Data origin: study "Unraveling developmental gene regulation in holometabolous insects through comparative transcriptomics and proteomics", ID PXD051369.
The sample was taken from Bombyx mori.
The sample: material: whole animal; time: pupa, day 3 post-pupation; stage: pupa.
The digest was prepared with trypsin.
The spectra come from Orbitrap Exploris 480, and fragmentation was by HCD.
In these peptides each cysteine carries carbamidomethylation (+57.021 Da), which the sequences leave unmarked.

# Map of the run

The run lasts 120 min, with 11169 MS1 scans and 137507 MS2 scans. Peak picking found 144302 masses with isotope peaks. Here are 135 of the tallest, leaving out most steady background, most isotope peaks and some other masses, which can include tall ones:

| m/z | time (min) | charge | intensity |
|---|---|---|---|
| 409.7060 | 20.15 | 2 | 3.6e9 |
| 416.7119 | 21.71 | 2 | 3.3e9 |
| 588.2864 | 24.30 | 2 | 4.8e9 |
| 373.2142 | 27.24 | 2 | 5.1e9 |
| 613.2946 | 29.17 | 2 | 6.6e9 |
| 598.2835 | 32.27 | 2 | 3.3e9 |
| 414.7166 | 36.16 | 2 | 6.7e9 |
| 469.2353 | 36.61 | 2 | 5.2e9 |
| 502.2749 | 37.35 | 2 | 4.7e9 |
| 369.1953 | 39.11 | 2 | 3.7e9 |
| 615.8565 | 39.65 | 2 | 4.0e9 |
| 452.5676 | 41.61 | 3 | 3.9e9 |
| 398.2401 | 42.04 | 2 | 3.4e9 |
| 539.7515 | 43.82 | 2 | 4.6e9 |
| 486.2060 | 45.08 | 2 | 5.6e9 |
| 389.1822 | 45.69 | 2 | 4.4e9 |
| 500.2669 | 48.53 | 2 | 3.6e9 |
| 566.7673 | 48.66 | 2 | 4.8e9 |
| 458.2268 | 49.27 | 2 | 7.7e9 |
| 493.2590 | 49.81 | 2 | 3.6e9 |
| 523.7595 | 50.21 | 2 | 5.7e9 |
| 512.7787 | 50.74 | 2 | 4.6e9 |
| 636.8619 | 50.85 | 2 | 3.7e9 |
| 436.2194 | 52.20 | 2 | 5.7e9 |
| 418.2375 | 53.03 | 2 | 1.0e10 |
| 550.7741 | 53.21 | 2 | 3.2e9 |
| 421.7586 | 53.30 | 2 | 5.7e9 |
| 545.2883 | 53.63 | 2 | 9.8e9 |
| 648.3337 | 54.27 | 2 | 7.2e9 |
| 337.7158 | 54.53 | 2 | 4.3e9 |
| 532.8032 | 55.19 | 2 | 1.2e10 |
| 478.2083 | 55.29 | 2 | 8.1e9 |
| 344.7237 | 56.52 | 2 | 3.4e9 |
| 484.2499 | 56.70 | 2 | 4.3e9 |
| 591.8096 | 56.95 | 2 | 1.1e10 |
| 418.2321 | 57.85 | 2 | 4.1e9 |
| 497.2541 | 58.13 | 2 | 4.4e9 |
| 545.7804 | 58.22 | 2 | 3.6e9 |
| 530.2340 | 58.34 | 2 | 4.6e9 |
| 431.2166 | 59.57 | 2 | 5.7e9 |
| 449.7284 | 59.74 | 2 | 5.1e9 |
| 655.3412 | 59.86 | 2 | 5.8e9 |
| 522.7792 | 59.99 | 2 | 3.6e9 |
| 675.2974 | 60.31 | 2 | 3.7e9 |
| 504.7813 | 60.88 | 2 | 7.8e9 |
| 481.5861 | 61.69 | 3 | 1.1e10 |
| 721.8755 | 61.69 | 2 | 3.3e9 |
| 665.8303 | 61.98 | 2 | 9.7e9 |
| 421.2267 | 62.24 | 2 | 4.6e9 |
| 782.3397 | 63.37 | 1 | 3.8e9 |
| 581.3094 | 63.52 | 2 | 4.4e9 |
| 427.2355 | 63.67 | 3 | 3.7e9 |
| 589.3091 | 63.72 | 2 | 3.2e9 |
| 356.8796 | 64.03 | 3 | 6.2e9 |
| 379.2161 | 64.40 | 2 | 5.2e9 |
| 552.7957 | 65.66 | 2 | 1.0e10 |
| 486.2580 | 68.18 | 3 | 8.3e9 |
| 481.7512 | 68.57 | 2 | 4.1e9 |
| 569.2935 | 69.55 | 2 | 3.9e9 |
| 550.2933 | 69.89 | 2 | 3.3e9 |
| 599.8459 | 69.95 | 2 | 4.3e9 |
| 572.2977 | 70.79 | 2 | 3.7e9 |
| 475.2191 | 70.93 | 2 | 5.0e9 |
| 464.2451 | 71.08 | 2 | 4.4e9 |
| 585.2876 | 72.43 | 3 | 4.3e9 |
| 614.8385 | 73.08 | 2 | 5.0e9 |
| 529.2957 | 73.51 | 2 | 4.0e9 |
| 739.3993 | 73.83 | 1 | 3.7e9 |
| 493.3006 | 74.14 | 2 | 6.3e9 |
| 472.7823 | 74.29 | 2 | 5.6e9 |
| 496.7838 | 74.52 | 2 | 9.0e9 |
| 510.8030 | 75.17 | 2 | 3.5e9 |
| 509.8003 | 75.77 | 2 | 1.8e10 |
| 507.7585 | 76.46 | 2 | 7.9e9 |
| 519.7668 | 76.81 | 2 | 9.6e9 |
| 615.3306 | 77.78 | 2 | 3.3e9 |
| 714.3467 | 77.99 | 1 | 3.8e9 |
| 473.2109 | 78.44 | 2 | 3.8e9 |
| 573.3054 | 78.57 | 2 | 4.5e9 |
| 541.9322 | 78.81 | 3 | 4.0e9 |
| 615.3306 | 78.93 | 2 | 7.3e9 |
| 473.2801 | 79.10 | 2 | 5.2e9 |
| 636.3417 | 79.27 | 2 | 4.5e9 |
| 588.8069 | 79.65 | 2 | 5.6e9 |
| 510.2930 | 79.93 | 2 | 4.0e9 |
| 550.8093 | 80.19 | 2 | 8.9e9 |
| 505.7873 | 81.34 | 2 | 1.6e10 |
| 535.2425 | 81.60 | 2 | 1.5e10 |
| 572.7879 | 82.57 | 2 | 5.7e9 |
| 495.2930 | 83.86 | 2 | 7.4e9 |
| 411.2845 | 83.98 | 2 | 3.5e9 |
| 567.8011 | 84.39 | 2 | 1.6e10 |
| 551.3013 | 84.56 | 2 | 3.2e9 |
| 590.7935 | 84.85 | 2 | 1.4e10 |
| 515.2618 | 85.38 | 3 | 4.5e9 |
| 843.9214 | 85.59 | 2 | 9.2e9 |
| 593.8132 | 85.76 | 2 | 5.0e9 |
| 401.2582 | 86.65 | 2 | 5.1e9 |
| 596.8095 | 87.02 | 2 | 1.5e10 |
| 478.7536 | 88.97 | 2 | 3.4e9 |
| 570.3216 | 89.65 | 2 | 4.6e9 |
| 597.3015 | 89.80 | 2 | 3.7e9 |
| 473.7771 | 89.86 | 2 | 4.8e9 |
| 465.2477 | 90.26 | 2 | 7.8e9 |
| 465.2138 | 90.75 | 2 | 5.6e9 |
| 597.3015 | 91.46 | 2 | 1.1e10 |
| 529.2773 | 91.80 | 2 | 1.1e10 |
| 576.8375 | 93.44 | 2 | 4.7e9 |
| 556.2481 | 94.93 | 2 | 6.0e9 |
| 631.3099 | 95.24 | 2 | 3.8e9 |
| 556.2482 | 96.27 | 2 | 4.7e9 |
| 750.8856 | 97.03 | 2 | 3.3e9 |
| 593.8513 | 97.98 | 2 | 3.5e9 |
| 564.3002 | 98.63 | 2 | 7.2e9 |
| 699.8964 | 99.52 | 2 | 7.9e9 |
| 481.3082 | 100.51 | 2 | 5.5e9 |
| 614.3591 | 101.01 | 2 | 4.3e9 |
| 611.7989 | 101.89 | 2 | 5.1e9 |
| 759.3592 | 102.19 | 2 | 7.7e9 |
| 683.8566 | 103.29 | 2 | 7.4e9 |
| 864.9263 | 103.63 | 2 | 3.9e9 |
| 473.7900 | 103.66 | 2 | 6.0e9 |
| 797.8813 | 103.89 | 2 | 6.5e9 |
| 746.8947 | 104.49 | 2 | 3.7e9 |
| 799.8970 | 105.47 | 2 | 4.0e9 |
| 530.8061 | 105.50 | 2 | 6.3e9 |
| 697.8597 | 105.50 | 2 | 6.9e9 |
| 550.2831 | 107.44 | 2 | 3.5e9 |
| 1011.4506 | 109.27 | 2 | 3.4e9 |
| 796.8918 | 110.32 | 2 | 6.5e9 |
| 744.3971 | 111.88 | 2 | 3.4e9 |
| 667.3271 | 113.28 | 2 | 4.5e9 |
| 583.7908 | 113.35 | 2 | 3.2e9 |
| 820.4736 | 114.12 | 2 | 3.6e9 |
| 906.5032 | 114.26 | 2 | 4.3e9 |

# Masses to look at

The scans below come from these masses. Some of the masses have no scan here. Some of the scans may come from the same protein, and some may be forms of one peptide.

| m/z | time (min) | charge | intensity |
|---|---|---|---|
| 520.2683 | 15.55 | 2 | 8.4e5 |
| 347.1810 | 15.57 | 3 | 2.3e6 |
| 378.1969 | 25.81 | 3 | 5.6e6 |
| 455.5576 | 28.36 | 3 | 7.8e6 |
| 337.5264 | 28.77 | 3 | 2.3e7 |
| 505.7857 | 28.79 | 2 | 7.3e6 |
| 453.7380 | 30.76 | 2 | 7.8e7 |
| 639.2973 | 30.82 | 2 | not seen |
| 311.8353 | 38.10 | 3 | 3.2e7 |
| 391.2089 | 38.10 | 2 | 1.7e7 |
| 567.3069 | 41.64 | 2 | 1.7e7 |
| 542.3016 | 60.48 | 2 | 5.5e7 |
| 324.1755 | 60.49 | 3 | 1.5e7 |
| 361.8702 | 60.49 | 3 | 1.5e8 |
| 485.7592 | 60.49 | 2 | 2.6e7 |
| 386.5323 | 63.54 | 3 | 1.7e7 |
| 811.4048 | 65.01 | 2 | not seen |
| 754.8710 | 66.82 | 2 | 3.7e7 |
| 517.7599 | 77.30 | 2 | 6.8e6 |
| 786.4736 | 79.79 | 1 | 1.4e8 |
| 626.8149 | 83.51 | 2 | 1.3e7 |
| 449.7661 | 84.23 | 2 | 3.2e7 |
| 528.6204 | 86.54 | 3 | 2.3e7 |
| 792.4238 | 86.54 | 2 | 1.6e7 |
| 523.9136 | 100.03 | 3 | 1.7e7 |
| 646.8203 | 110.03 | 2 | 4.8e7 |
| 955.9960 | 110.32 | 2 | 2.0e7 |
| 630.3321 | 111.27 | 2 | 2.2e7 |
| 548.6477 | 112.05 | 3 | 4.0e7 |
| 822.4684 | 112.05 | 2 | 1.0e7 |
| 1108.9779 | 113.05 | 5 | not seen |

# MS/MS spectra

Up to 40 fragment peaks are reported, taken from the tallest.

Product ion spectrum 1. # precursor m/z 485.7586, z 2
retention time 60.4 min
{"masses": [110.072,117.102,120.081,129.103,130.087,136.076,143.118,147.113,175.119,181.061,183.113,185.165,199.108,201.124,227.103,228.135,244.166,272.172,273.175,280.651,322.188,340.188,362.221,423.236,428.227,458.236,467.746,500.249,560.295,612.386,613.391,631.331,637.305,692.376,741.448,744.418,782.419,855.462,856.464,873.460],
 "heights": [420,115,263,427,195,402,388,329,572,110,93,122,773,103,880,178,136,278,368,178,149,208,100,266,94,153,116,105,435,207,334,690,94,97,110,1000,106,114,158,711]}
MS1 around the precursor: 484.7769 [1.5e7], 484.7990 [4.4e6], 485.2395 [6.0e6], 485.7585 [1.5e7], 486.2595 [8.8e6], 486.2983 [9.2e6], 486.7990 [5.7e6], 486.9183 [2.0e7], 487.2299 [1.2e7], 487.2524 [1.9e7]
Peak annotations: imm(H) = 110.072, imm(F) = 120.081, y1 = 175.119, a2 = 199.108, b2 = 227.103, y4^2+ = 280.651, y2 = 322.188, b3 = 340.188, y3 = 423.236, y7-H2O^2+ = 428.227, y4 = 560.295, y5 = 631.331, y6 = 744.418, y7 = 873.460
Suggested sequence: PELAHTFR
Posterior probability: 0.99
Source protein: Dolichyl-diphosphooligosaccharide--protein glycosyltransferase subunit 2 (A0A8R2AKK8)

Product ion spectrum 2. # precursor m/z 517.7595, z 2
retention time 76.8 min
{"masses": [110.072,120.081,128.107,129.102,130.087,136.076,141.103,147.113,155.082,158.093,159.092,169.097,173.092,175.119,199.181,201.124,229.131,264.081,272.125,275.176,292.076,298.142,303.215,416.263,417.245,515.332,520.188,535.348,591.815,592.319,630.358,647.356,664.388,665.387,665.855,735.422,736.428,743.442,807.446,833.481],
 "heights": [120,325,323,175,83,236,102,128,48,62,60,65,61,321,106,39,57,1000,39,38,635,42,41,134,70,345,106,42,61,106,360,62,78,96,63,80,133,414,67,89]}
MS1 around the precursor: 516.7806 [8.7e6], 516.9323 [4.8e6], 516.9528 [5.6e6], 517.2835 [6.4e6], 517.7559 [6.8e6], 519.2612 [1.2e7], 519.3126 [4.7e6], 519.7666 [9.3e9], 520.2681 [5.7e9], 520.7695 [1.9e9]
Peak annotations: y1-NH3 = 158.093, y1 = 175.119, y2-NH3 = 229.131, a2 = 264.081, internal-GDV = 272.125, b2 = 292.076, y6 = 630.358, y7 = 743.442
Suggested sequence: MCLGDVLAR
Posterior probability: 0.90
Source protein: Cytochrome P450 (CYP18A1, A3RKJ4)

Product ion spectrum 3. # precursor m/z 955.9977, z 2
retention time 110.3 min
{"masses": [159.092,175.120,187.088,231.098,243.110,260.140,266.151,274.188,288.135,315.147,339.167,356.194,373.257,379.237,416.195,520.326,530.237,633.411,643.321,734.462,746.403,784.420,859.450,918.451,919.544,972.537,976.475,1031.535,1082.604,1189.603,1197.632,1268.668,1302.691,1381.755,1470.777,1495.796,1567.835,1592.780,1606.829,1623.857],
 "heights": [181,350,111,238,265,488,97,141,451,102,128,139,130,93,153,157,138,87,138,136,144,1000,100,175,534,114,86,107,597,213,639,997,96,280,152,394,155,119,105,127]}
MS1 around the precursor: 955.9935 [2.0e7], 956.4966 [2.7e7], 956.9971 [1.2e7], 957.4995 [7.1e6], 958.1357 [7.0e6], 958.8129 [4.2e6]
Peak annotations: imm(W) = 159.092, y1 = 175.120, internal-QN = 243.110, a2 = 260.140, y2 = 274.188, b2 = 288.135, internal-WQ = 315.147, internal-QNL = 356.194, y3 = 373.257, b3 = 416.195, y4 = 520.326, b4 = 530.237, y5 = 633.411, b5 = 643.321, y6 = 734.462, y8 = 919.544, y9 = 1082.604, y10 = 1197.632, y11 = 1268.668, y12 = 1381.755, y13 = 1495.796, y14-NH3 = 1606.829, y14 = 1623.857
Suggested sequence: TWQNLADYGQTLFVVR
Posterior probability: 0.99
Source protein: PH domain-containing protein (A0A8R2M704)

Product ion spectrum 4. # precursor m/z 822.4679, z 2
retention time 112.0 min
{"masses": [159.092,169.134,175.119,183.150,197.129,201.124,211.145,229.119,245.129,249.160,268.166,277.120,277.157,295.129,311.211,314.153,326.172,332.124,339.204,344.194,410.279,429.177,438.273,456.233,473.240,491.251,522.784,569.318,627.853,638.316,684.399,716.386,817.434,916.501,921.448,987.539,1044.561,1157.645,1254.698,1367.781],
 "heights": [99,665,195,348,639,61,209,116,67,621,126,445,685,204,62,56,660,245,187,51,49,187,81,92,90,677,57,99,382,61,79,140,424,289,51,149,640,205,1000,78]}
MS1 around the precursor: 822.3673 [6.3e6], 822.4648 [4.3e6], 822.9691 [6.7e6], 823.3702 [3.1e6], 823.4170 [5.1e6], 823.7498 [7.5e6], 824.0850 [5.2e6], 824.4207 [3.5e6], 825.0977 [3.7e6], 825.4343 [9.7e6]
Peak annotations: y1 = 175.119, internal-LP-CO = 183.150, internal-VT = 201.124, internal-LP = 211.145, a2 = 249.160, internal-PLG = 268.166, b2 = 277.157, internal-PLGA = 339.204, internal-PLGAV = 438.273, y4 = 456.233, y10^2+ = 522.784, y5 = 569.318, y12^2+ = 627.853, y13^2+ = 684.399, y6 = 716.386, y7 = 817.434, y8 = 916.501, y9 = 987.539, y10 = 1044.561, y11 = 1157.645, y12 = 1254.698, y13 = 1367.781
Suggested sequence: YLLPLGAVTFLSGHR
Posterior probability: 0.99
Source protein: Dolichyl-diphosphooligosaccharide--protein glycosyltransferase subunit 2 (A0A8R2AKK8)

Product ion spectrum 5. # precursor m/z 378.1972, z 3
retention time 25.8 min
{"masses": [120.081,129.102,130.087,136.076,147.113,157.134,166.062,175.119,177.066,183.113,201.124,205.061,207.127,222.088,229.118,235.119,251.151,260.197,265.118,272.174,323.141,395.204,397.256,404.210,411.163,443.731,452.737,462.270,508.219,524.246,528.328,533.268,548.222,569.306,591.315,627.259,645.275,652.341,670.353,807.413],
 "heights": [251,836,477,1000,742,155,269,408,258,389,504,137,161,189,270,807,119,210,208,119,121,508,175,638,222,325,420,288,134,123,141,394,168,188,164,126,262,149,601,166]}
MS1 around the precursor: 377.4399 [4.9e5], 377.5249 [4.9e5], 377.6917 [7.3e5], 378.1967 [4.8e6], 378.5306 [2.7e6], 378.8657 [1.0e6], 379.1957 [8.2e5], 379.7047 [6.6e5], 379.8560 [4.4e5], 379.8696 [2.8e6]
Peak annotations: y1-H2O = 129.102, y1-NH3 = 130.087, y1 = 147.113, a2 = 201.124, b2 = 229.118, internal-PH = 235.119, internal-HI = 251.151, y2 = 260.197, y7-H2O^2+ = 395.204, y3 = 397.256, y7^2+ = 404.210, internal-HTGD = 411.163, y8-H2O^2+ = 443.731, y8^2+ = 452.737, internal-PHTGD = 508.219, y5 = 569.306, internal-PHTGDH = 645.275, y6-H2O = 652.341, y6 = 670.353, y7 = 807.413
Suggested sequence: LDPHTGDHIK
Posterior probability: 0.98
Source protein: PH domain-containing protein (A0A8R2M704)

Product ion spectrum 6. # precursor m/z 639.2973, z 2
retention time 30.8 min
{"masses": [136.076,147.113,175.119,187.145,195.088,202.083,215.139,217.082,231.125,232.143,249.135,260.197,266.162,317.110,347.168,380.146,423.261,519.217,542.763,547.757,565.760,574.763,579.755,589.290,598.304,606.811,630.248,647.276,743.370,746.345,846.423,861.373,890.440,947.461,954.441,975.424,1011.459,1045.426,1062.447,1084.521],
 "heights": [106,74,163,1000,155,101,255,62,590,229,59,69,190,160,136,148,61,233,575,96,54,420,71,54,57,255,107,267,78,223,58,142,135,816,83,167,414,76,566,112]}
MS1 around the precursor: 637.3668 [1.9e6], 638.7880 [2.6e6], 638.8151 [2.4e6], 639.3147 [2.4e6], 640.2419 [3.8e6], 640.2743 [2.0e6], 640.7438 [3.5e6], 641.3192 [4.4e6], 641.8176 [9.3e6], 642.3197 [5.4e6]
Peak annotations: y1 = 147.113, b2 = 202.083, y5 = 589.290, y8 = 846.423
Suggested sequence: NSTESGIESPEK
Posterior probability: 0.55
Source protein: Uncharacterized protein (A0A8R2AEL6), if the peptide is right

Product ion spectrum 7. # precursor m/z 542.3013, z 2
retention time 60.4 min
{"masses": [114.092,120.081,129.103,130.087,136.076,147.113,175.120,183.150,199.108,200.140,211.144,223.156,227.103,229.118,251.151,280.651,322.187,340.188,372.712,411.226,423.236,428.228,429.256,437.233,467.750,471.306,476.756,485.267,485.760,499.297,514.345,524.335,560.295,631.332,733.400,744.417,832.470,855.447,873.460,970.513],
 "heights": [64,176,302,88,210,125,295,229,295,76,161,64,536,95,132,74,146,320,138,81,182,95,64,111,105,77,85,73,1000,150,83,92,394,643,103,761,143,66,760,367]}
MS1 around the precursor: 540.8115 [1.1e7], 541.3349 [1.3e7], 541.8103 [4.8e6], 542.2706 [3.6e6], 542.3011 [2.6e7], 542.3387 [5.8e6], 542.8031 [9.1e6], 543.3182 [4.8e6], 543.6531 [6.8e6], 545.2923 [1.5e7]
Relative to scan 1, the neutral mass is about 113.09 Da heavier. The two peak together, so the shorter may have broken off the longer in the ion source. The peaks in common include that scan's y1, y2, y3, y4, y4^2+, y5, y6 and y7. Shifted by that mass: scan 1's b2 to 340.188 (b3 here).
Peak annotations: imm(F) = 120.081, y1 = 175.120, a2 = 183.150, internal-PE-CO = 199.108, b2 = 211.144, internal-PE = 227.103, y4^2+ = 280.651, y2 = 322.187, b3 = 340.188, y6^2+ = 372.712, internal-PELA = 411.226, y3 = 423.236, y7-H2O^2+ = 428.228, y7^2+ = 437.233, y8-H2O^2+ = 476.756, y8^2+ = 485.760, y4 = 560.295, y5 = 631.332, y6 = 744.417, y7-H2O = 855.447, y7 = 873.460, y8 = 970.513
Suggested sequence: LPELAHTFR
Posterior probability: 0.99
Source protein: Dolichyl-diphosphooligosaccharide--protein glycosyltransferase subunit 2 (A0A8R2AKK8)

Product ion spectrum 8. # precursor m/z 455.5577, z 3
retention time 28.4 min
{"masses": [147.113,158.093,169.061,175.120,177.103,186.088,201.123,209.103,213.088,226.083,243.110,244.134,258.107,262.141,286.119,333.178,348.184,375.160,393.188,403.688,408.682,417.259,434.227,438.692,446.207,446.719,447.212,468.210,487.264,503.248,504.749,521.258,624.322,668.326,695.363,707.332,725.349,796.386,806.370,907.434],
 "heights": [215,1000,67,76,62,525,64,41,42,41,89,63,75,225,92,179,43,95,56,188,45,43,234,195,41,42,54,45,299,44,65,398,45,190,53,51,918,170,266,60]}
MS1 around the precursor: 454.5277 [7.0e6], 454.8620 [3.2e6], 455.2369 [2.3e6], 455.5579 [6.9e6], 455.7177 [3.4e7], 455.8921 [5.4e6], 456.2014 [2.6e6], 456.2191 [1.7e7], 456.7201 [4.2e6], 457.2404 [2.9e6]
Peak annotations: y1-NH3 = 158.093, y1 = 175.120, y5^2+ = 244.134, b3 = 258.107, y7^2+ = 348.184, internal-HPAS = 393.188, y5 = 487.264, y10^2+ = 504.749, y6 = 624.322, y7 = 695.363, y9 = 907.434
Suggested sequence: GAEVTPDAHPASGR
Posterior probability: 0.99
Source protein: PH domain-containing protein (A0A8R2M704)
Another precursor seems to contribute: NAGFSTADK, 2+, precursor 455.72. Ions: y1 = 147.113, b2 = 186.088, b3 = 243.110, y2 = 262.141, y3 = 333.178, y4 = 434.227, y5 = 521.258, y6 = 668.326, y7 = 725.349, y8 = 796.386

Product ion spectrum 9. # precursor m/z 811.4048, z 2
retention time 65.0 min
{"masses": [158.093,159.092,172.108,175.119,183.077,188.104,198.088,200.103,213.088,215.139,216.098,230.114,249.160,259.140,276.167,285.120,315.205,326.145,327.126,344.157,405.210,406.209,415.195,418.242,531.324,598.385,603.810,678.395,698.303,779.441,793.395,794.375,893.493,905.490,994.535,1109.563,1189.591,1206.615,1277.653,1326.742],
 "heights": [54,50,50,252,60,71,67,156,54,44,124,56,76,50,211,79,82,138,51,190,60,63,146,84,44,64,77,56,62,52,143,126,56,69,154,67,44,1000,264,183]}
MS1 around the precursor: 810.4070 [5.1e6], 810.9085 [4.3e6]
Peak annotations: y1-NH3 = 158.093, internal-QA-CO = 172.108, y1 = 175.119, a2 = 188.104, b2-H2O = 198.088, internal-QA = 200.103, internal-PD = 213.088, b2 = 216.098, internal-TQ = 230.114, y2-NH3 = 259.140, y2 = 276.167, b3-H2O = 326.145, b3 = 344.157, b4 = 415.195, y4 = 418.242, y5 = 531.324, y11^2+ = 603.810, y6 = 678.395, y7 = 779.441, y8 = 893.493, y9 = 994.535, y10 = 1109.563, y11-NH3 = 1189.591, y11 = 1206.615, y12 = 1277.653
Suggested sequence: NTQAPDTNTFIAATR selected as M+1
Posterior probability: 0.99
Source protein: PH domain-containing protein (A0A8R2M704)

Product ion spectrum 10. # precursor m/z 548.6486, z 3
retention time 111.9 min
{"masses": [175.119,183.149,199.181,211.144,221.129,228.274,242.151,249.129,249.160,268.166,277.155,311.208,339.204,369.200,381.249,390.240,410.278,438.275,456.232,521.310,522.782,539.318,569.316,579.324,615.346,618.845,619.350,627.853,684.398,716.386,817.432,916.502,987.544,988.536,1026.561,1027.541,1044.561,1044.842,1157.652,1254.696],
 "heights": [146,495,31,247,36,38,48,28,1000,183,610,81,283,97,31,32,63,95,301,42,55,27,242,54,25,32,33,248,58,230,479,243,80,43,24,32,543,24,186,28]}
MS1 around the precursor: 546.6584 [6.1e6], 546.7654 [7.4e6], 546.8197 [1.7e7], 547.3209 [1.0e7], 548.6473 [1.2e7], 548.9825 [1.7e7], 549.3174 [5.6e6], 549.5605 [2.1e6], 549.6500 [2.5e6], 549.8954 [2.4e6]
Same neutral mass as scan 4, in a different charge state and at about the same time. Shared peaks include that scan's y8, y9, y10, y10^2+, y11, y12, y12^2+ and y13^2+.
Peak annotations: y1 = 175.119, internal-LP-CO = 183.149, internal-LP = 211.144, internal-LGA = 242.151, a2 = 249.160, internal-PLG = 268.166, b2 = 277.155, internal-PLGA = 339.204, y3 = 369.200, internal-LPLG = 381.249, b3 = 390.240, internal-PLGAV = 438.275, y4 = 456.232, y10^2+ = 522.782, internal-PLGAVT = 539.318, y5 = 569.316, y11^2+ = 579.324, y12-H2O^2+ = 618.845, y12-H2O^2+ M+1 = 619.350, y12^2+ = 627.853, y13^2+ = 684.398, y6 = 716.386, y7 = 817.432, y8 = 916.502, y9 = 987.544, y10-NH3 = 1027.541, y10 = 1044.561, y11 = 1157.652, y12 = 1254.696
Suggested sequence: YLLPLGAVTFLSGHR
Posterior probability: 0.99
Source protein: Dolichyl-diphosphooligosaccharide--protein glycosyltransferase subunit 2 (A0A8R2AKK8)

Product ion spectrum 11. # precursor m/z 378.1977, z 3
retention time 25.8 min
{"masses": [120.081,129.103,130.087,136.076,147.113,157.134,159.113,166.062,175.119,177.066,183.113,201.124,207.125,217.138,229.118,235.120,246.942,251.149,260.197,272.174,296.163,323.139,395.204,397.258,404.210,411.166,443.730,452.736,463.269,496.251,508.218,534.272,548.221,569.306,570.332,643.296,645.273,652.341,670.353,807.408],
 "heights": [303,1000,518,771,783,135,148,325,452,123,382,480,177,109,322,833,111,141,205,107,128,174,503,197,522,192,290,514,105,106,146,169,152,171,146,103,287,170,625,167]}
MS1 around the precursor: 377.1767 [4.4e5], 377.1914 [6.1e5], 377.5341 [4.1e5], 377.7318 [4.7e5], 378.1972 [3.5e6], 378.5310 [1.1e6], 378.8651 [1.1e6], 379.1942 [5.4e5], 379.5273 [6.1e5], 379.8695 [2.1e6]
The same precursor as scan 5 and at about the same time. Recurring here: that scan's y1, y2, y3, y5, y6, y7, y7^2+ and y8^2+.
Peak annotations: y1-H2O = 129.103, y1-NH3 = 130.087, y1 = 147.113, a2 = 201.124, internal-PH-CO = 207.125, b2 = 229.118, internal-PH = 235.120, internal-HI = 251.149, y2 = 260.197, y7-H2O^2+ = 395.204, y3 = 397.258, y7^2+ = 404.210, internal-HTGD = 411.166, y8-H2O^2+ = 443.730, y8^2+ = 452.736, internal-PHTGD = 508.218, y5 = 569.306, internal-PHTGDH = 645.273, y6-H2O = 652.341, y6 = 670.353, y7 = 807.408
Suggested sequence: LDPHTGDHIK
Posterior probability: 0.99
Source protein: PH domain-containing protein (A0A8R2M704)

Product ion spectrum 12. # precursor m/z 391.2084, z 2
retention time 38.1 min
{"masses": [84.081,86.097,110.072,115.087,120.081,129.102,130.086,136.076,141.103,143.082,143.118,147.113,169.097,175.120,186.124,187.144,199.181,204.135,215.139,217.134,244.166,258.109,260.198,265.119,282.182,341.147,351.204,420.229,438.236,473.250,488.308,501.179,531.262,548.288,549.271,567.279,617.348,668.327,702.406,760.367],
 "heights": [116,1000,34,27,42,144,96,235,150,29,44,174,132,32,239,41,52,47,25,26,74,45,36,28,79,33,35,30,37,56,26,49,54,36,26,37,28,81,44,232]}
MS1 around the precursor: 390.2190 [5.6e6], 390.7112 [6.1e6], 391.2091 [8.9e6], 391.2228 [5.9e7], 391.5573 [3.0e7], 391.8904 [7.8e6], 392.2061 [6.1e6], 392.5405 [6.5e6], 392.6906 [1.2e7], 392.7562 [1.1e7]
Peak annotations: imm(K-NH3) = 84.081, imm(L/I) = 86.097, imm(F) = 120.081, y1-H2O = 129.102, y1-NH3 = 130.086, y1 = 147.113, y2-H2O = 186.124, a2 = 187.144, y2 = 204.135, b2 = 215.139, y3 = 351.204, y4-H2O = 420.229, y4 = 438.236, y5-H2O = 549.271, y5 = 567.279, y6 = 668.327
Suggested sequence: LTESFGK
Posterior probability: 0.95
Source protein: PH domain-containing protein (A0A8R2M704)

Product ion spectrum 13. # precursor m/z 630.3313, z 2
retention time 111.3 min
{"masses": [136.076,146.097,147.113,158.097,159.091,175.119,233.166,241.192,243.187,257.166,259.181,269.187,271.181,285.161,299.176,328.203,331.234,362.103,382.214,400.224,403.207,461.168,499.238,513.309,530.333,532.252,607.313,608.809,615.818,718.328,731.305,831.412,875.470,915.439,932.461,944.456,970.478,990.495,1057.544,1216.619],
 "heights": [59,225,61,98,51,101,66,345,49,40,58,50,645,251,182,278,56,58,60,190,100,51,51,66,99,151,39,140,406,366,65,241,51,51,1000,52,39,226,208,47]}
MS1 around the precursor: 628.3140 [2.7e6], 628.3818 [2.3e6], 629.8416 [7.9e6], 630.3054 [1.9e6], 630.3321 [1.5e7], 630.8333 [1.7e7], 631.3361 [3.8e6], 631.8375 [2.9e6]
Peak annotations: none made
Suggested sequence: none found

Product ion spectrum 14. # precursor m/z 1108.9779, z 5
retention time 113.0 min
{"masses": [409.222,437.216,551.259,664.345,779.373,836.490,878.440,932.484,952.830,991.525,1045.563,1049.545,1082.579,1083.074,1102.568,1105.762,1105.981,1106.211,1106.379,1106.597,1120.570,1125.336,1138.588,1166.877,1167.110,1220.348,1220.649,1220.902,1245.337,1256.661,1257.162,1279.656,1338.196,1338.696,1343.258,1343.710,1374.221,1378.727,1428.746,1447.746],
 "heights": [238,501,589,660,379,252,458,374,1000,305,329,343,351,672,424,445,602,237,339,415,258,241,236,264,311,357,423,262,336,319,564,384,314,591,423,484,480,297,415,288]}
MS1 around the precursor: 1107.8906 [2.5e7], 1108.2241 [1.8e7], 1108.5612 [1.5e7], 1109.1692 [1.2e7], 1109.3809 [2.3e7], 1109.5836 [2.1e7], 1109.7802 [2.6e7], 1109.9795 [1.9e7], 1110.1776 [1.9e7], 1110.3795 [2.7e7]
Peak annotations: none made
Suggested sequence: no peptide assigned

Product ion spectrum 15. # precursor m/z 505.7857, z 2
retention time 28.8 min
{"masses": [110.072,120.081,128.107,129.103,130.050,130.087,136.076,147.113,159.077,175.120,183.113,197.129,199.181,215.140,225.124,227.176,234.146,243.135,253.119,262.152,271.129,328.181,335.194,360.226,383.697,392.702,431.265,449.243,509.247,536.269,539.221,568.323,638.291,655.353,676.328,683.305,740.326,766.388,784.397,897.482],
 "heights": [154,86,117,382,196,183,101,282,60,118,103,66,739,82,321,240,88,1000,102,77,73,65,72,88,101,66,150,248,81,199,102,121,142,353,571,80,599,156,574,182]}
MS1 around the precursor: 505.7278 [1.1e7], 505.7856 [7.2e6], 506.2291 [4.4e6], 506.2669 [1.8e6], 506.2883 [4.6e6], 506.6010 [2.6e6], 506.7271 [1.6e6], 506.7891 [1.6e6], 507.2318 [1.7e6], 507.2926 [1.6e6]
Peak annotations: imm(H) = 110.072, y1-H2O = 129.103, y1-NH3 = 130.087, y1 = 147.113, a2 = 199.181, internal-LE-CO = 215.140, internal-LE-H2O = 225.124, b2 = 227.176, internal-LE = 243.135, y6^2+ = 328.181, y3 = 360.226, y7-H2O^2+ = 383.697, y7^2+ = 392.702, y4 = 431.265, y8^2+ = 449.243, y5 = 568.323, y6 = 655.353, y7-H2O = 766.388, y7 = 784.397, y8 = 897.482
Suggested sequence: LLESHANVK
Posterior probability: 0.99
Source protein: PH domain-containing protein (A0A8R2M704)

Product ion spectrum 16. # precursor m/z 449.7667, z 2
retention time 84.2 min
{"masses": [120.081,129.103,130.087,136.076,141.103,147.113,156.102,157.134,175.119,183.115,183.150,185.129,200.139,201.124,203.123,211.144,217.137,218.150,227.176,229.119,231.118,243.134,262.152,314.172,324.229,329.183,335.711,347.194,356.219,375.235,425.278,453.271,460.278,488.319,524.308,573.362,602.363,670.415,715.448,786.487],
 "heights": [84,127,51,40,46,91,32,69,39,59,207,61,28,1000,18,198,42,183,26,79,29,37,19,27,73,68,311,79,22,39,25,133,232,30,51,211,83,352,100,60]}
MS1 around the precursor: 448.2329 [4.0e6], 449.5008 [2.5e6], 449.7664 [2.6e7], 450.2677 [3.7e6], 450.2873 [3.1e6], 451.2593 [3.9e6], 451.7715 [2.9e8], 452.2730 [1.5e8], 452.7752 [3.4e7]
Peak annotations: y1-H2O = 129.103, y1-NH3 = 130.087, y1 = 147.113, internal-LP-CO = 183.150, y2-H2O = 200.139, a2 = 201.124, internal-LP = 211.144, y2 = 218.150, internal-LL = 227.176, b2 = 229.119, internal-LE = 243.134, internal-LEA = 314.172, internal-LPL = 324.229, y3-H2O = 329.183, y6^2+ = 335.711, y3 = 347.194, internal-LLE = 356.219, internal-PLLE = 453.271, y4 = 460.278, internal-PLLEA = 524.308, y5 = 573.362, y6 = 670.415
Suggested sequence: DLPLLEAK
Posterior probability: 0.99
Source protein: PH domain-containing protein (A0A8R2M704)

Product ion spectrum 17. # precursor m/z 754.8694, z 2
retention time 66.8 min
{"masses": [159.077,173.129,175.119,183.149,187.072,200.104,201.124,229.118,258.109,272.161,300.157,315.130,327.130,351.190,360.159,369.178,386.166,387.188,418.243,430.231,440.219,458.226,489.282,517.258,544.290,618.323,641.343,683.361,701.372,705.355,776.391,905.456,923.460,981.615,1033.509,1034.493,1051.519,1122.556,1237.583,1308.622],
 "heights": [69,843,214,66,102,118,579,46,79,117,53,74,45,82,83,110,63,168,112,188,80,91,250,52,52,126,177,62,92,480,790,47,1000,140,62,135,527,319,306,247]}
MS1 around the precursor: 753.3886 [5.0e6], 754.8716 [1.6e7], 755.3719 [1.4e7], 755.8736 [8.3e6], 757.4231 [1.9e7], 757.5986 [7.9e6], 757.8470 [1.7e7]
Peak annotations: internal-AS = 159.077, a2 = 173.129, y1 = 175.119, internal-AD = 187.072, internal-AQ = 200.104, b2 = 201.124, internal-ADA = 258.109, b3 = 272.161, internal-LAD = 300.157, internal-DAQ = 315.130, b4-H2O = 369.178, internal-ADAQ = 386.166, b4 = 387.188, y4 = 418.243, a5 = 430.231, b5-H2O = 440.219, b5 = 458.226, y5 = 489.282, y10-H2O^2+ = 517.258, y6 = 618.323, y7 = 705.355, y8 = 776.391, y9-H2O = 905.456, y9 = 923.460, y10-H2O = 1033.509, y10-NH3 = 1034.493, y10 = 1051.519, y11 = 1122.556, y12 = 1237.583, y13 = 1308.622
Suggested sequence: SLADAQFASEAGSVR
Posterior probability: 0.99
Source protein: PH domain-containing protein (A0A8R2M704)

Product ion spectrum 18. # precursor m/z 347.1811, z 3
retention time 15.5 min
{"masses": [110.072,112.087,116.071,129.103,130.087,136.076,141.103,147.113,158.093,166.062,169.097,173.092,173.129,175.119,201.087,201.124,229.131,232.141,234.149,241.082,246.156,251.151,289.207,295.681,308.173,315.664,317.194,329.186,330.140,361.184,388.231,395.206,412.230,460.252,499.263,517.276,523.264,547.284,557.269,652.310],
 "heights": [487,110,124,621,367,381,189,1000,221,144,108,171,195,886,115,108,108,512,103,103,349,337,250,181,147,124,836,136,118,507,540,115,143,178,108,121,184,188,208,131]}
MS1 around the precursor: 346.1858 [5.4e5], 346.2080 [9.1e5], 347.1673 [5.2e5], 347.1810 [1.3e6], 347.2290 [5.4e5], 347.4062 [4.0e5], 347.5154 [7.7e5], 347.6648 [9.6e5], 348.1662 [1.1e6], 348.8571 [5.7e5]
Peak annotations: imm(H) = 110.072, imm(R-NH3) = 112.087, y1-NH3 = 158.093, internal-EA-CO = 173.092, y1 = 175.119, internal-EA = 201.087, y2-NH3 = 229.131, y2 = 246.156, b2 = 251.151, b3 = 308.173, y3 = 317.194, y4 = 388.231, b4 = 395.206, y5-H2O = 499.263, y5 = 517.276, b5 = 523.264, b6 = 652.310
Suggested sequence: IHGSQEAAAR
Posterior probability: 0.99
Source protein: PH domain-containing protein (A0A8R2M704)

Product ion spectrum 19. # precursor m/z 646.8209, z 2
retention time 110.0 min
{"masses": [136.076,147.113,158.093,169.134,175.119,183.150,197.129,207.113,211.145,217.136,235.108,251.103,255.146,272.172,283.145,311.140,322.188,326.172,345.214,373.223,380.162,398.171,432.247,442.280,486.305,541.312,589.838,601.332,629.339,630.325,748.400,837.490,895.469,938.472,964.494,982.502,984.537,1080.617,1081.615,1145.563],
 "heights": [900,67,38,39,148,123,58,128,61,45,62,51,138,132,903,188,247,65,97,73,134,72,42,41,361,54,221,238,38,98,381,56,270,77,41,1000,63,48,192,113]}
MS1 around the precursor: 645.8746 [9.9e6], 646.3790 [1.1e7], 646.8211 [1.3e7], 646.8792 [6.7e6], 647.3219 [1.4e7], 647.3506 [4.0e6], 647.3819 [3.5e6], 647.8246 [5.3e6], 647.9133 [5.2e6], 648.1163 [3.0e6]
Peak annotations: imm(Y) = 136.076, y1-NH3 = 158.093, y1 = 175.119, internal-SF-CO = 207.113, internal-SF = 235.108, internal-YS = 251.103, y2-NH3 = 255.146, y2 = 272.172, a2 = 283.145, b2 = 311.140, y3 = 373.223, b3-H2O = 380.162, b3 = 398.171, y4 = 486.305, y5 = 601.332, y6 = 748.400, y7 = 895.469, y8-H2O = 964.494, y8 = 982.502, y9 = 1145.563
Suggested sequence: FYSFFDLTPR
Posterior probability: 0.99
Source protein: PH domain-containing protein (A0A8R2M704)

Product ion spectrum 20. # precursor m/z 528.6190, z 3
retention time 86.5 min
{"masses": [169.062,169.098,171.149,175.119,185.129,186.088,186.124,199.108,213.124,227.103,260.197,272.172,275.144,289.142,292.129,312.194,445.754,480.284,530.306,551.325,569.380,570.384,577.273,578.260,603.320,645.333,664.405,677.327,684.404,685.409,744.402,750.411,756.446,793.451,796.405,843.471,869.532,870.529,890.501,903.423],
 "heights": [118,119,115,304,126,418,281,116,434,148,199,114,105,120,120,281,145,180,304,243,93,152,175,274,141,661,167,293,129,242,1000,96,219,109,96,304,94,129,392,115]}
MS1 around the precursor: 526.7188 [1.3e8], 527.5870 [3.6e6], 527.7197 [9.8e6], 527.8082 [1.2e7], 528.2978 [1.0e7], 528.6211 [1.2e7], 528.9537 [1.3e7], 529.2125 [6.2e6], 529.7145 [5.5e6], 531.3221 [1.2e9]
Peak annotations: y2 = 260.197, b5-H2O^2+ = 289.142, internal-AGY = 292.129, y8^2+ = 445.754, y4 = 480.284, y5 = 551.325, b5-H2O = 577.273, b5-NH3 = 578.260, y6 = 664.405, b6-NH3 = 677.327, y7 = 793.451, y8 = 890.501, b8-NH3 = 903.423
Suggested sequence: QDITHVPELAGYLK
Posterior probability: 0.90
Source protein: PH domain-containing protein (A0A8R2M704)

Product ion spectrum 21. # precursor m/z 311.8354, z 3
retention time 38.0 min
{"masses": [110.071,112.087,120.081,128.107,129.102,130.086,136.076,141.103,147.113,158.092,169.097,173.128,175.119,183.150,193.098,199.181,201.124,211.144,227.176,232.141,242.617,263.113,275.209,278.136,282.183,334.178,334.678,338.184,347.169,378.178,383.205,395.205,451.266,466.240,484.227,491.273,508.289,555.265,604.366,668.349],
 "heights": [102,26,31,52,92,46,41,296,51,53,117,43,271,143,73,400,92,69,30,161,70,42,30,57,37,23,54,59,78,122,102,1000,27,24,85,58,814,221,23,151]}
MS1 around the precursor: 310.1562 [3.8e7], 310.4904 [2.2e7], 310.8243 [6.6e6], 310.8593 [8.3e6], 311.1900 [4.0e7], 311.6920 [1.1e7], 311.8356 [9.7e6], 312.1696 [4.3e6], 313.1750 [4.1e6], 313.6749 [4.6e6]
Peak annotations: imm(H) = 110.071, imm(R-NH3) = 112.087, a2 = 141.103, y1-NH3 = 158.092, b2 = 169.097, y1 = 175.119, y6^2+ = 334.678, y3 = 347.169, y7^2+ = 383.205, y6 = 668.349
Suggested sequence: APPAHLGDR
Posterior probability: 0.90
Other possibilities: APPALHGDR, probability 0.05
These differ by one swap of neighbours.
Source protein: RING-type E3 ubiquitin transferase (A0A8R2LW83)

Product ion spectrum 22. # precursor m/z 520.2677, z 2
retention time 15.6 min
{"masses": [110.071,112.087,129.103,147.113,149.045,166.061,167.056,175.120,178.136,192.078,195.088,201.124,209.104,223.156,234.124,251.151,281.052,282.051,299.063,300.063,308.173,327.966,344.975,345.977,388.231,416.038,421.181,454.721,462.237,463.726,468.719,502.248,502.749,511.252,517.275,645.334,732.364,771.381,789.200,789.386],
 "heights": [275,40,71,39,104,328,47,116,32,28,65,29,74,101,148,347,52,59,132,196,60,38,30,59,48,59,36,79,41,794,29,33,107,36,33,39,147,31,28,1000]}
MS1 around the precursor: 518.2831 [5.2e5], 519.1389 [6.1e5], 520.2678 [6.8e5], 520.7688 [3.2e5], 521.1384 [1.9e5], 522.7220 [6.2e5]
The same neutral mass as scan 18, in a different charge state and at about the same time. The peaks in common include that scan's b2, b3, y1, y4 and y5.
Peak annotations: imm(H) = 110.071, imm(R-NH3) = 112.087, y1 = 175.120, internal-HG = 195.088, a2 = 223.156, b2 = 251.151, b3 = 308.173, y4 = 388.231, y9-H2O^2+ = 454.721, y9^2+ = 463.726, y5 = 517.275, y6 = 645.334, y7 = 732.364, y8-H2O = 771.381, y8 = 789.386
Suggested sequence: IHGSQEAAAR
Posterior probability: 0.99
Source protein: PH domain-containing protein (A0A8R2M704)

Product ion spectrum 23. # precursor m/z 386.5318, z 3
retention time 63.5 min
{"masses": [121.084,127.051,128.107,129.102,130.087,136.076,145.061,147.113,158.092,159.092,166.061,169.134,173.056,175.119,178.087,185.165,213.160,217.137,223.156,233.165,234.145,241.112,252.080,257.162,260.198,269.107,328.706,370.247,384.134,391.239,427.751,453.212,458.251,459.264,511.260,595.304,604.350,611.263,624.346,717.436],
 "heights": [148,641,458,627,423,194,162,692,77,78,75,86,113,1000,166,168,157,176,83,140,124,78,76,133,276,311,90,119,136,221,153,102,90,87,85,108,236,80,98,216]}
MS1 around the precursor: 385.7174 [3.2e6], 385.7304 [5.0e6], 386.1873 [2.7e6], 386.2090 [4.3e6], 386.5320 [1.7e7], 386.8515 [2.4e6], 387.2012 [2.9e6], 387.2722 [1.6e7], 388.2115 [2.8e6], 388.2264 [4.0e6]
Peak annotations: y1-H2O = 129.102, y1-NH3 = 130.087, a2 = 145.061, y1 = 147.113, b2 = 173.056, y2 = 260.198, internal-DMH = 384.134, y3 = 391.239, y8^2+ = 427.751, y6 = 604.350, b6 = 611.263, y7 = 717.436
Suggested sequence: GDMHIGGVMLK
Posterior probability: 0.99
Source protein: PH domain-containing protein (A0A8R2M704)

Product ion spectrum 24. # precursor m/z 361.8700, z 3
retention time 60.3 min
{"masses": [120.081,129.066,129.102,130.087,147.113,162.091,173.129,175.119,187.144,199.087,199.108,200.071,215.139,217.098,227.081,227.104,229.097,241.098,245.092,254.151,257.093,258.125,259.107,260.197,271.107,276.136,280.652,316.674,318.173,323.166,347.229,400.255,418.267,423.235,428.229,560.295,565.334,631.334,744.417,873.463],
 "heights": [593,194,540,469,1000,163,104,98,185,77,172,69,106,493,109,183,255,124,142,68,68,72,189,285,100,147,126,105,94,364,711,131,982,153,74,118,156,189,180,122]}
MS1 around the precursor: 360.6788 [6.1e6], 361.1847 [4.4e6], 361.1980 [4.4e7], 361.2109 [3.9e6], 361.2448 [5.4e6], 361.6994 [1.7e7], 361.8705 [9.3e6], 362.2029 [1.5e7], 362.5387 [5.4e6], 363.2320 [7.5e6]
Same neutral mass as scan 7, in a different charge state and at about the same time. Shared peaks include that scan's y1, y3, y4, y4^2+, y5, y6 and y7.
Peak annotations: imm(F) = 120.081, y1 = 175.119, y4^2+ = 280.652, y3 = 423.235, y7-H2O^2+ = 428.229, y4 = 560.295, y5 = 631.334, y6 = 744.417, y7 = 873.463
Suggested sequence: LPELAHTFR
Posterior probability: 0.99
Source protein: Dolichyl-diphosphooligosaccharide--protein glycosyltransferase subunit 2 (A0A8R2AKK8)

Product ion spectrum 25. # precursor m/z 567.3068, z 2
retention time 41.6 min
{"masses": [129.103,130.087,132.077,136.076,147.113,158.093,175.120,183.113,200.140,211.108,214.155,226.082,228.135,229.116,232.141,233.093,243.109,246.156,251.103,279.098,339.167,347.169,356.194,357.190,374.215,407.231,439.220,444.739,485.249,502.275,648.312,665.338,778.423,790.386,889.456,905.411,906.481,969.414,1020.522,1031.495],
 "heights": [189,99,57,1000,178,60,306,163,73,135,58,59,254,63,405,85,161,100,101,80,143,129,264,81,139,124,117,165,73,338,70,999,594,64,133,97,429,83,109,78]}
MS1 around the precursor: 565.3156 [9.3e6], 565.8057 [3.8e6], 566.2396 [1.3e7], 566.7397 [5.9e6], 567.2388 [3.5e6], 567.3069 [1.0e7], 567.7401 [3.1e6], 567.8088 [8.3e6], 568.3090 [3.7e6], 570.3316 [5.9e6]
Peak annotations: imm(Y) = 136.076, y1-NH3 = 158.093, y1 = 175.120, a2 = 200.140, b2-NH3 = 211.108, b2 = 228.135, internal-NQ = 243.109, y2 = 246.156, b3-NH3 = 339.167, b3 = 356.194, y3-NH3 = 357.190, y3 = 374.215, y4-NH3 = 485.249, y4 = 502.275, y5-NH3 = 648.312, y5 = 665.338, y6 = 778.423, y7-NH3 = 889.456, y7 = 906.481, y8 = 1020.522
Suggested sequence: LNQLYQQAR
Posterior probability: 0.99
Source protein: PH domain-containing protein (A0A8R2M704)

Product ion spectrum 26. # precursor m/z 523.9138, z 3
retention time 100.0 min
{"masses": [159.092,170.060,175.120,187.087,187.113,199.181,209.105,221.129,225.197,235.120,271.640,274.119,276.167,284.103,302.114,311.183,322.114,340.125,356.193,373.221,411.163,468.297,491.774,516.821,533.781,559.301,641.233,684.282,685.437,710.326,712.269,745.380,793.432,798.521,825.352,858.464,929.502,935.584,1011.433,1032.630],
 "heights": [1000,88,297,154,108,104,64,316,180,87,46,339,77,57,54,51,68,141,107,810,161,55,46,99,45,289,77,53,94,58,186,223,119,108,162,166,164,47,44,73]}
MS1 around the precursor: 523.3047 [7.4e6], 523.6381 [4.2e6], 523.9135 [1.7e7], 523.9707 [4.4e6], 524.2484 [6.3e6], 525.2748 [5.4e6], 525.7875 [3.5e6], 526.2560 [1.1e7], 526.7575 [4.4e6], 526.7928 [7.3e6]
Peak annotations: imm(W) = 159.092, y1 = 175.120, y3^2+ = 187.113, internal-HA = 209.105, y4-NH3^2+ = 271.640, a2 = 274.119, y2 = 276.167, b2-H2O = 284.103, b2 = 302.114, internal-SDH-H2O = 322.114, internal-SDH = 340.125, y3-NH3 = 356.193, y3 = 373.221, internal-SDHA = 411.163, y8^2+ = 533.781, y4 = 559.301, b5 = 641.233, b6 = 712.269, y5 = 745.380, b7 = 825.352, y6 = 858.464, y7 = 929.502, b8 = 1011.433
Suggested sequence: DWSDHALWWPTR
Posterior probability: 0.99
Source protein: PH domain-containing protein (A0A8R2M704)

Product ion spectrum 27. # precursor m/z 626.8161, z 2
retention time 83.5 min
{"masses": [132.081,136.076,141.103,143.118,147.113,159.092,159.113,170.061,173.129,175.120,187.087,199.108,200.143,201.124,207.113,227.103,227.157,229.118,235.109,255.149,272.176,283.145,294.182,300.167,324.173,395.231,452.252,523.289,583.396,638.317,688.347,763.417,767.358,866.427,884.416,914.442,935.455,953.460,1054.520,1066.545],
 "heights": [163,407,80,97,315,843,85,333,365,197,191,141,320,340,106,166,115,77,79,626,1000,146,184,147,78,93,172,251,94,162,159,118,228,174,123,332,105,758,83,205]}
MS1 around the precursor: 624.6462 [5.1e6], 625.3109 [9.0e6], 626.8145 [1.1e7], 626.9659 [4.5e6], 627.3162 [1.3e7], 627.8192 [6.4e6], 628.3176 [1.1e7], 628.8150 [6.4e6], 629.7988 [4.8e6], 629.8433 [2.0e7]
Peak annotations: y1 = 147.113, imm(W) = 159.092, internal-LS-CO = 173.129, internal-LS = 201.124, internal-VE = 229.118, a2 = 272.176, y2 = 294.182, y3 = 395.231, y4 = 452.252, y5 = 523.289, y6 = 638.317, y7 = 767.358, y8 = 866.427, y9-H2O = 935.455, y9 = 953.460, y10 = 1066.545
Suggested sequence: WLSVEDAGTFK
Posterior probability: 0.99
Source protein: Uncharacterized protein (A0A8R2AEL6)

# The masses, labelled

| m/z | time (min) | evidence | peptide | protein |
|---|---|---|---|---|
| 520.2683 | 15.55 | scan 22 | IHGSQEAAAR | PH domain-containing protein (A0A8R2M704) |
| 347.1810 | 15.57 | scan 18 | IHGSQEAAAR | PH domain-containing protein (A0A8R2M704) |
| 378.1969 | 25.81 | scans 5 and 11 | LDPHTGDHIK | PH domain-containing protein (A0A8R2M704) |
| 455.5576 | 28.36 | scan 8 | GAEVTPDAHPASGR | PH domain-containing protein (A0A8R2M704) |
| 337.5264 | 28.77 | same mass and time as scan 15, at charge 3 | LLESHANVK | PH domain-containing protein (A0A8R2M704) |
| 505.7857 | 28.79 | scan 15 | LLESHANVK | PH domain-containing protein (A0A8R2M704) |
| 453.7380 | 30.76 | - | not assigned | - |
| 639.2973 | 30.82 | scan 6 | NSTESGIESPEK (uncertain) | Uncharacterized protein (A0A8R2AEL6), if the peptide is right |
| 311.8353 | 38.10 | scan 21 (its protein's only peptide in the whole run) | APPAHLGDR | RING-type E3 ubiquitin transferase (A0A8R2LW83) (rests on one peptide) |
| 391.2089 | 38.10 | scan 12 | LTESFGK | PH domain-containing protein (A0A8R2M704) |
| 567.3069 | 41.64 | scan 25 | LNQLYQQAR | PH domain-containing protein (A0A8R2M704) |
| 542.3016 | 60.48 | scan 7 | LPELAHTFR | Dolichyl-diphosphooligosaccharide--protein glycosyltransferase subunit 2 (A0A8R2AKK8) |
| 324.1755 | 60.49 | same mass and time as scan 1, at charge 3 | PELAHTFR | Dolichyl-diphosphooligosaccharide--protein glycosyltransferase subunit 2 (A0A8R2AKK8) |
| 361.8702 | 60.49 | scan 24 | LPELAHTFR | Dolichyl-diphosphooligosaccharide--protein glycosyltransferase subunit 2 (A0A8R2AKK8) |
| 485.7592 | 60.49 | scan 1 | PELAHTFR | Dolichyl-diphosphooligosaccharide--protein glycosyltransferase subunit 2 (A0A8R2AKK8) |
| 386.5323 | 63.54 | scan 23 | GDMHIGGVMLK | PH domain-containing protein (A0A8R2M704) |
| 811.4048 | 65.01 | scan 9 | NTQAPDTNTFIAATR selected as M+1 | PH domain-containing protein (A0A8R2M704) |
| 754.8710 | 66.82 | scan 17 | SLADAQFASEAGSVR | PH domain-containing protein (A0A8R2M704) |
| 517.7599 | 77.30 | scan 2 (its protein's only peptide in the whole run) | MCLGDVLAR | CYP18A1 (rests on one peptide) |
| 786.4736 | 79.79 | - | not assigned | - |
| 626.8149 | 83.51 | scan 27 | WLSVEDAGTFK | Uncharacterized protein (A0A8R2AEL6) |
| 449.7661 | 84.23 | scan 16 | DLPLLEAK | PH domain-containing protein (A0A8R2M704) |
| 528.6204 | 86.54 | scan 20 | QDITHVPELAGYLK | PH domain-containing protein (A0A8R2M704) |
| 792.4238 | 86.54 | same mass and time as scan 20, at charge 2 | QDITHVPELAGYLK | PH domain-containing protein (A0A8R2M704) |
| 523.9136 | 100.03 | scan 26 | DWSDHALWWPTR | PH domain-containing protein (A0A8R2M704) |
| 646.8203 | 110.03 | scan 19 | FYSFFDLTPR | PH domain-containing protein (A0A8R2M704) |
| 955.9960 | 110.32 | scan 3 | TWQNLADYGQTLFVVR | PH domain-containing protein (A0A8R2M704) |
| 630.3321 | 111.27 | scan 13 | not assigned | - |
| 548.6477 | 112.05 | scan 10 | YLLPLGAVTFLSGHR | Dolichyl-diphosphooligosaccharide--protein glycosyltransferase subunit 2 (A0A8R2AKK8) |
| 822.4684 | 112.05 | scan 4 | YLLPLGAVTFLSGHR | Dolichyl-diphosphooligosaccharide--protein glycosyltransferase subunit 2 (A0A8R2AKK8) |
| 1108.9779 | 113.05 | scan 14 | not assigned | - |

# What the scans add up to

- Scans 1, 4, 7, 10 and 24: 3 peptides of Dolichyl-diphosphooligosaccharide--protein glycosyltransferase subunit 2 (A0A8R2AKK8). These scans cover residues 516-524 and 598-612 of its 624 residues.
- Scans 3, 5, 8, 9, 11, 12, 15, 16, 17, 18, 19, 20, 22, 23, 25 and 26: 14 peptides of PH domain-containing protein (A0A8R2M704). These scans cover residues 32-49, 54-65, 161-175, 307-316, 323-331, 405-418, 454-463, 475-488, 529-543, 588-604, 610-625 and 645-654 of its 728 residues.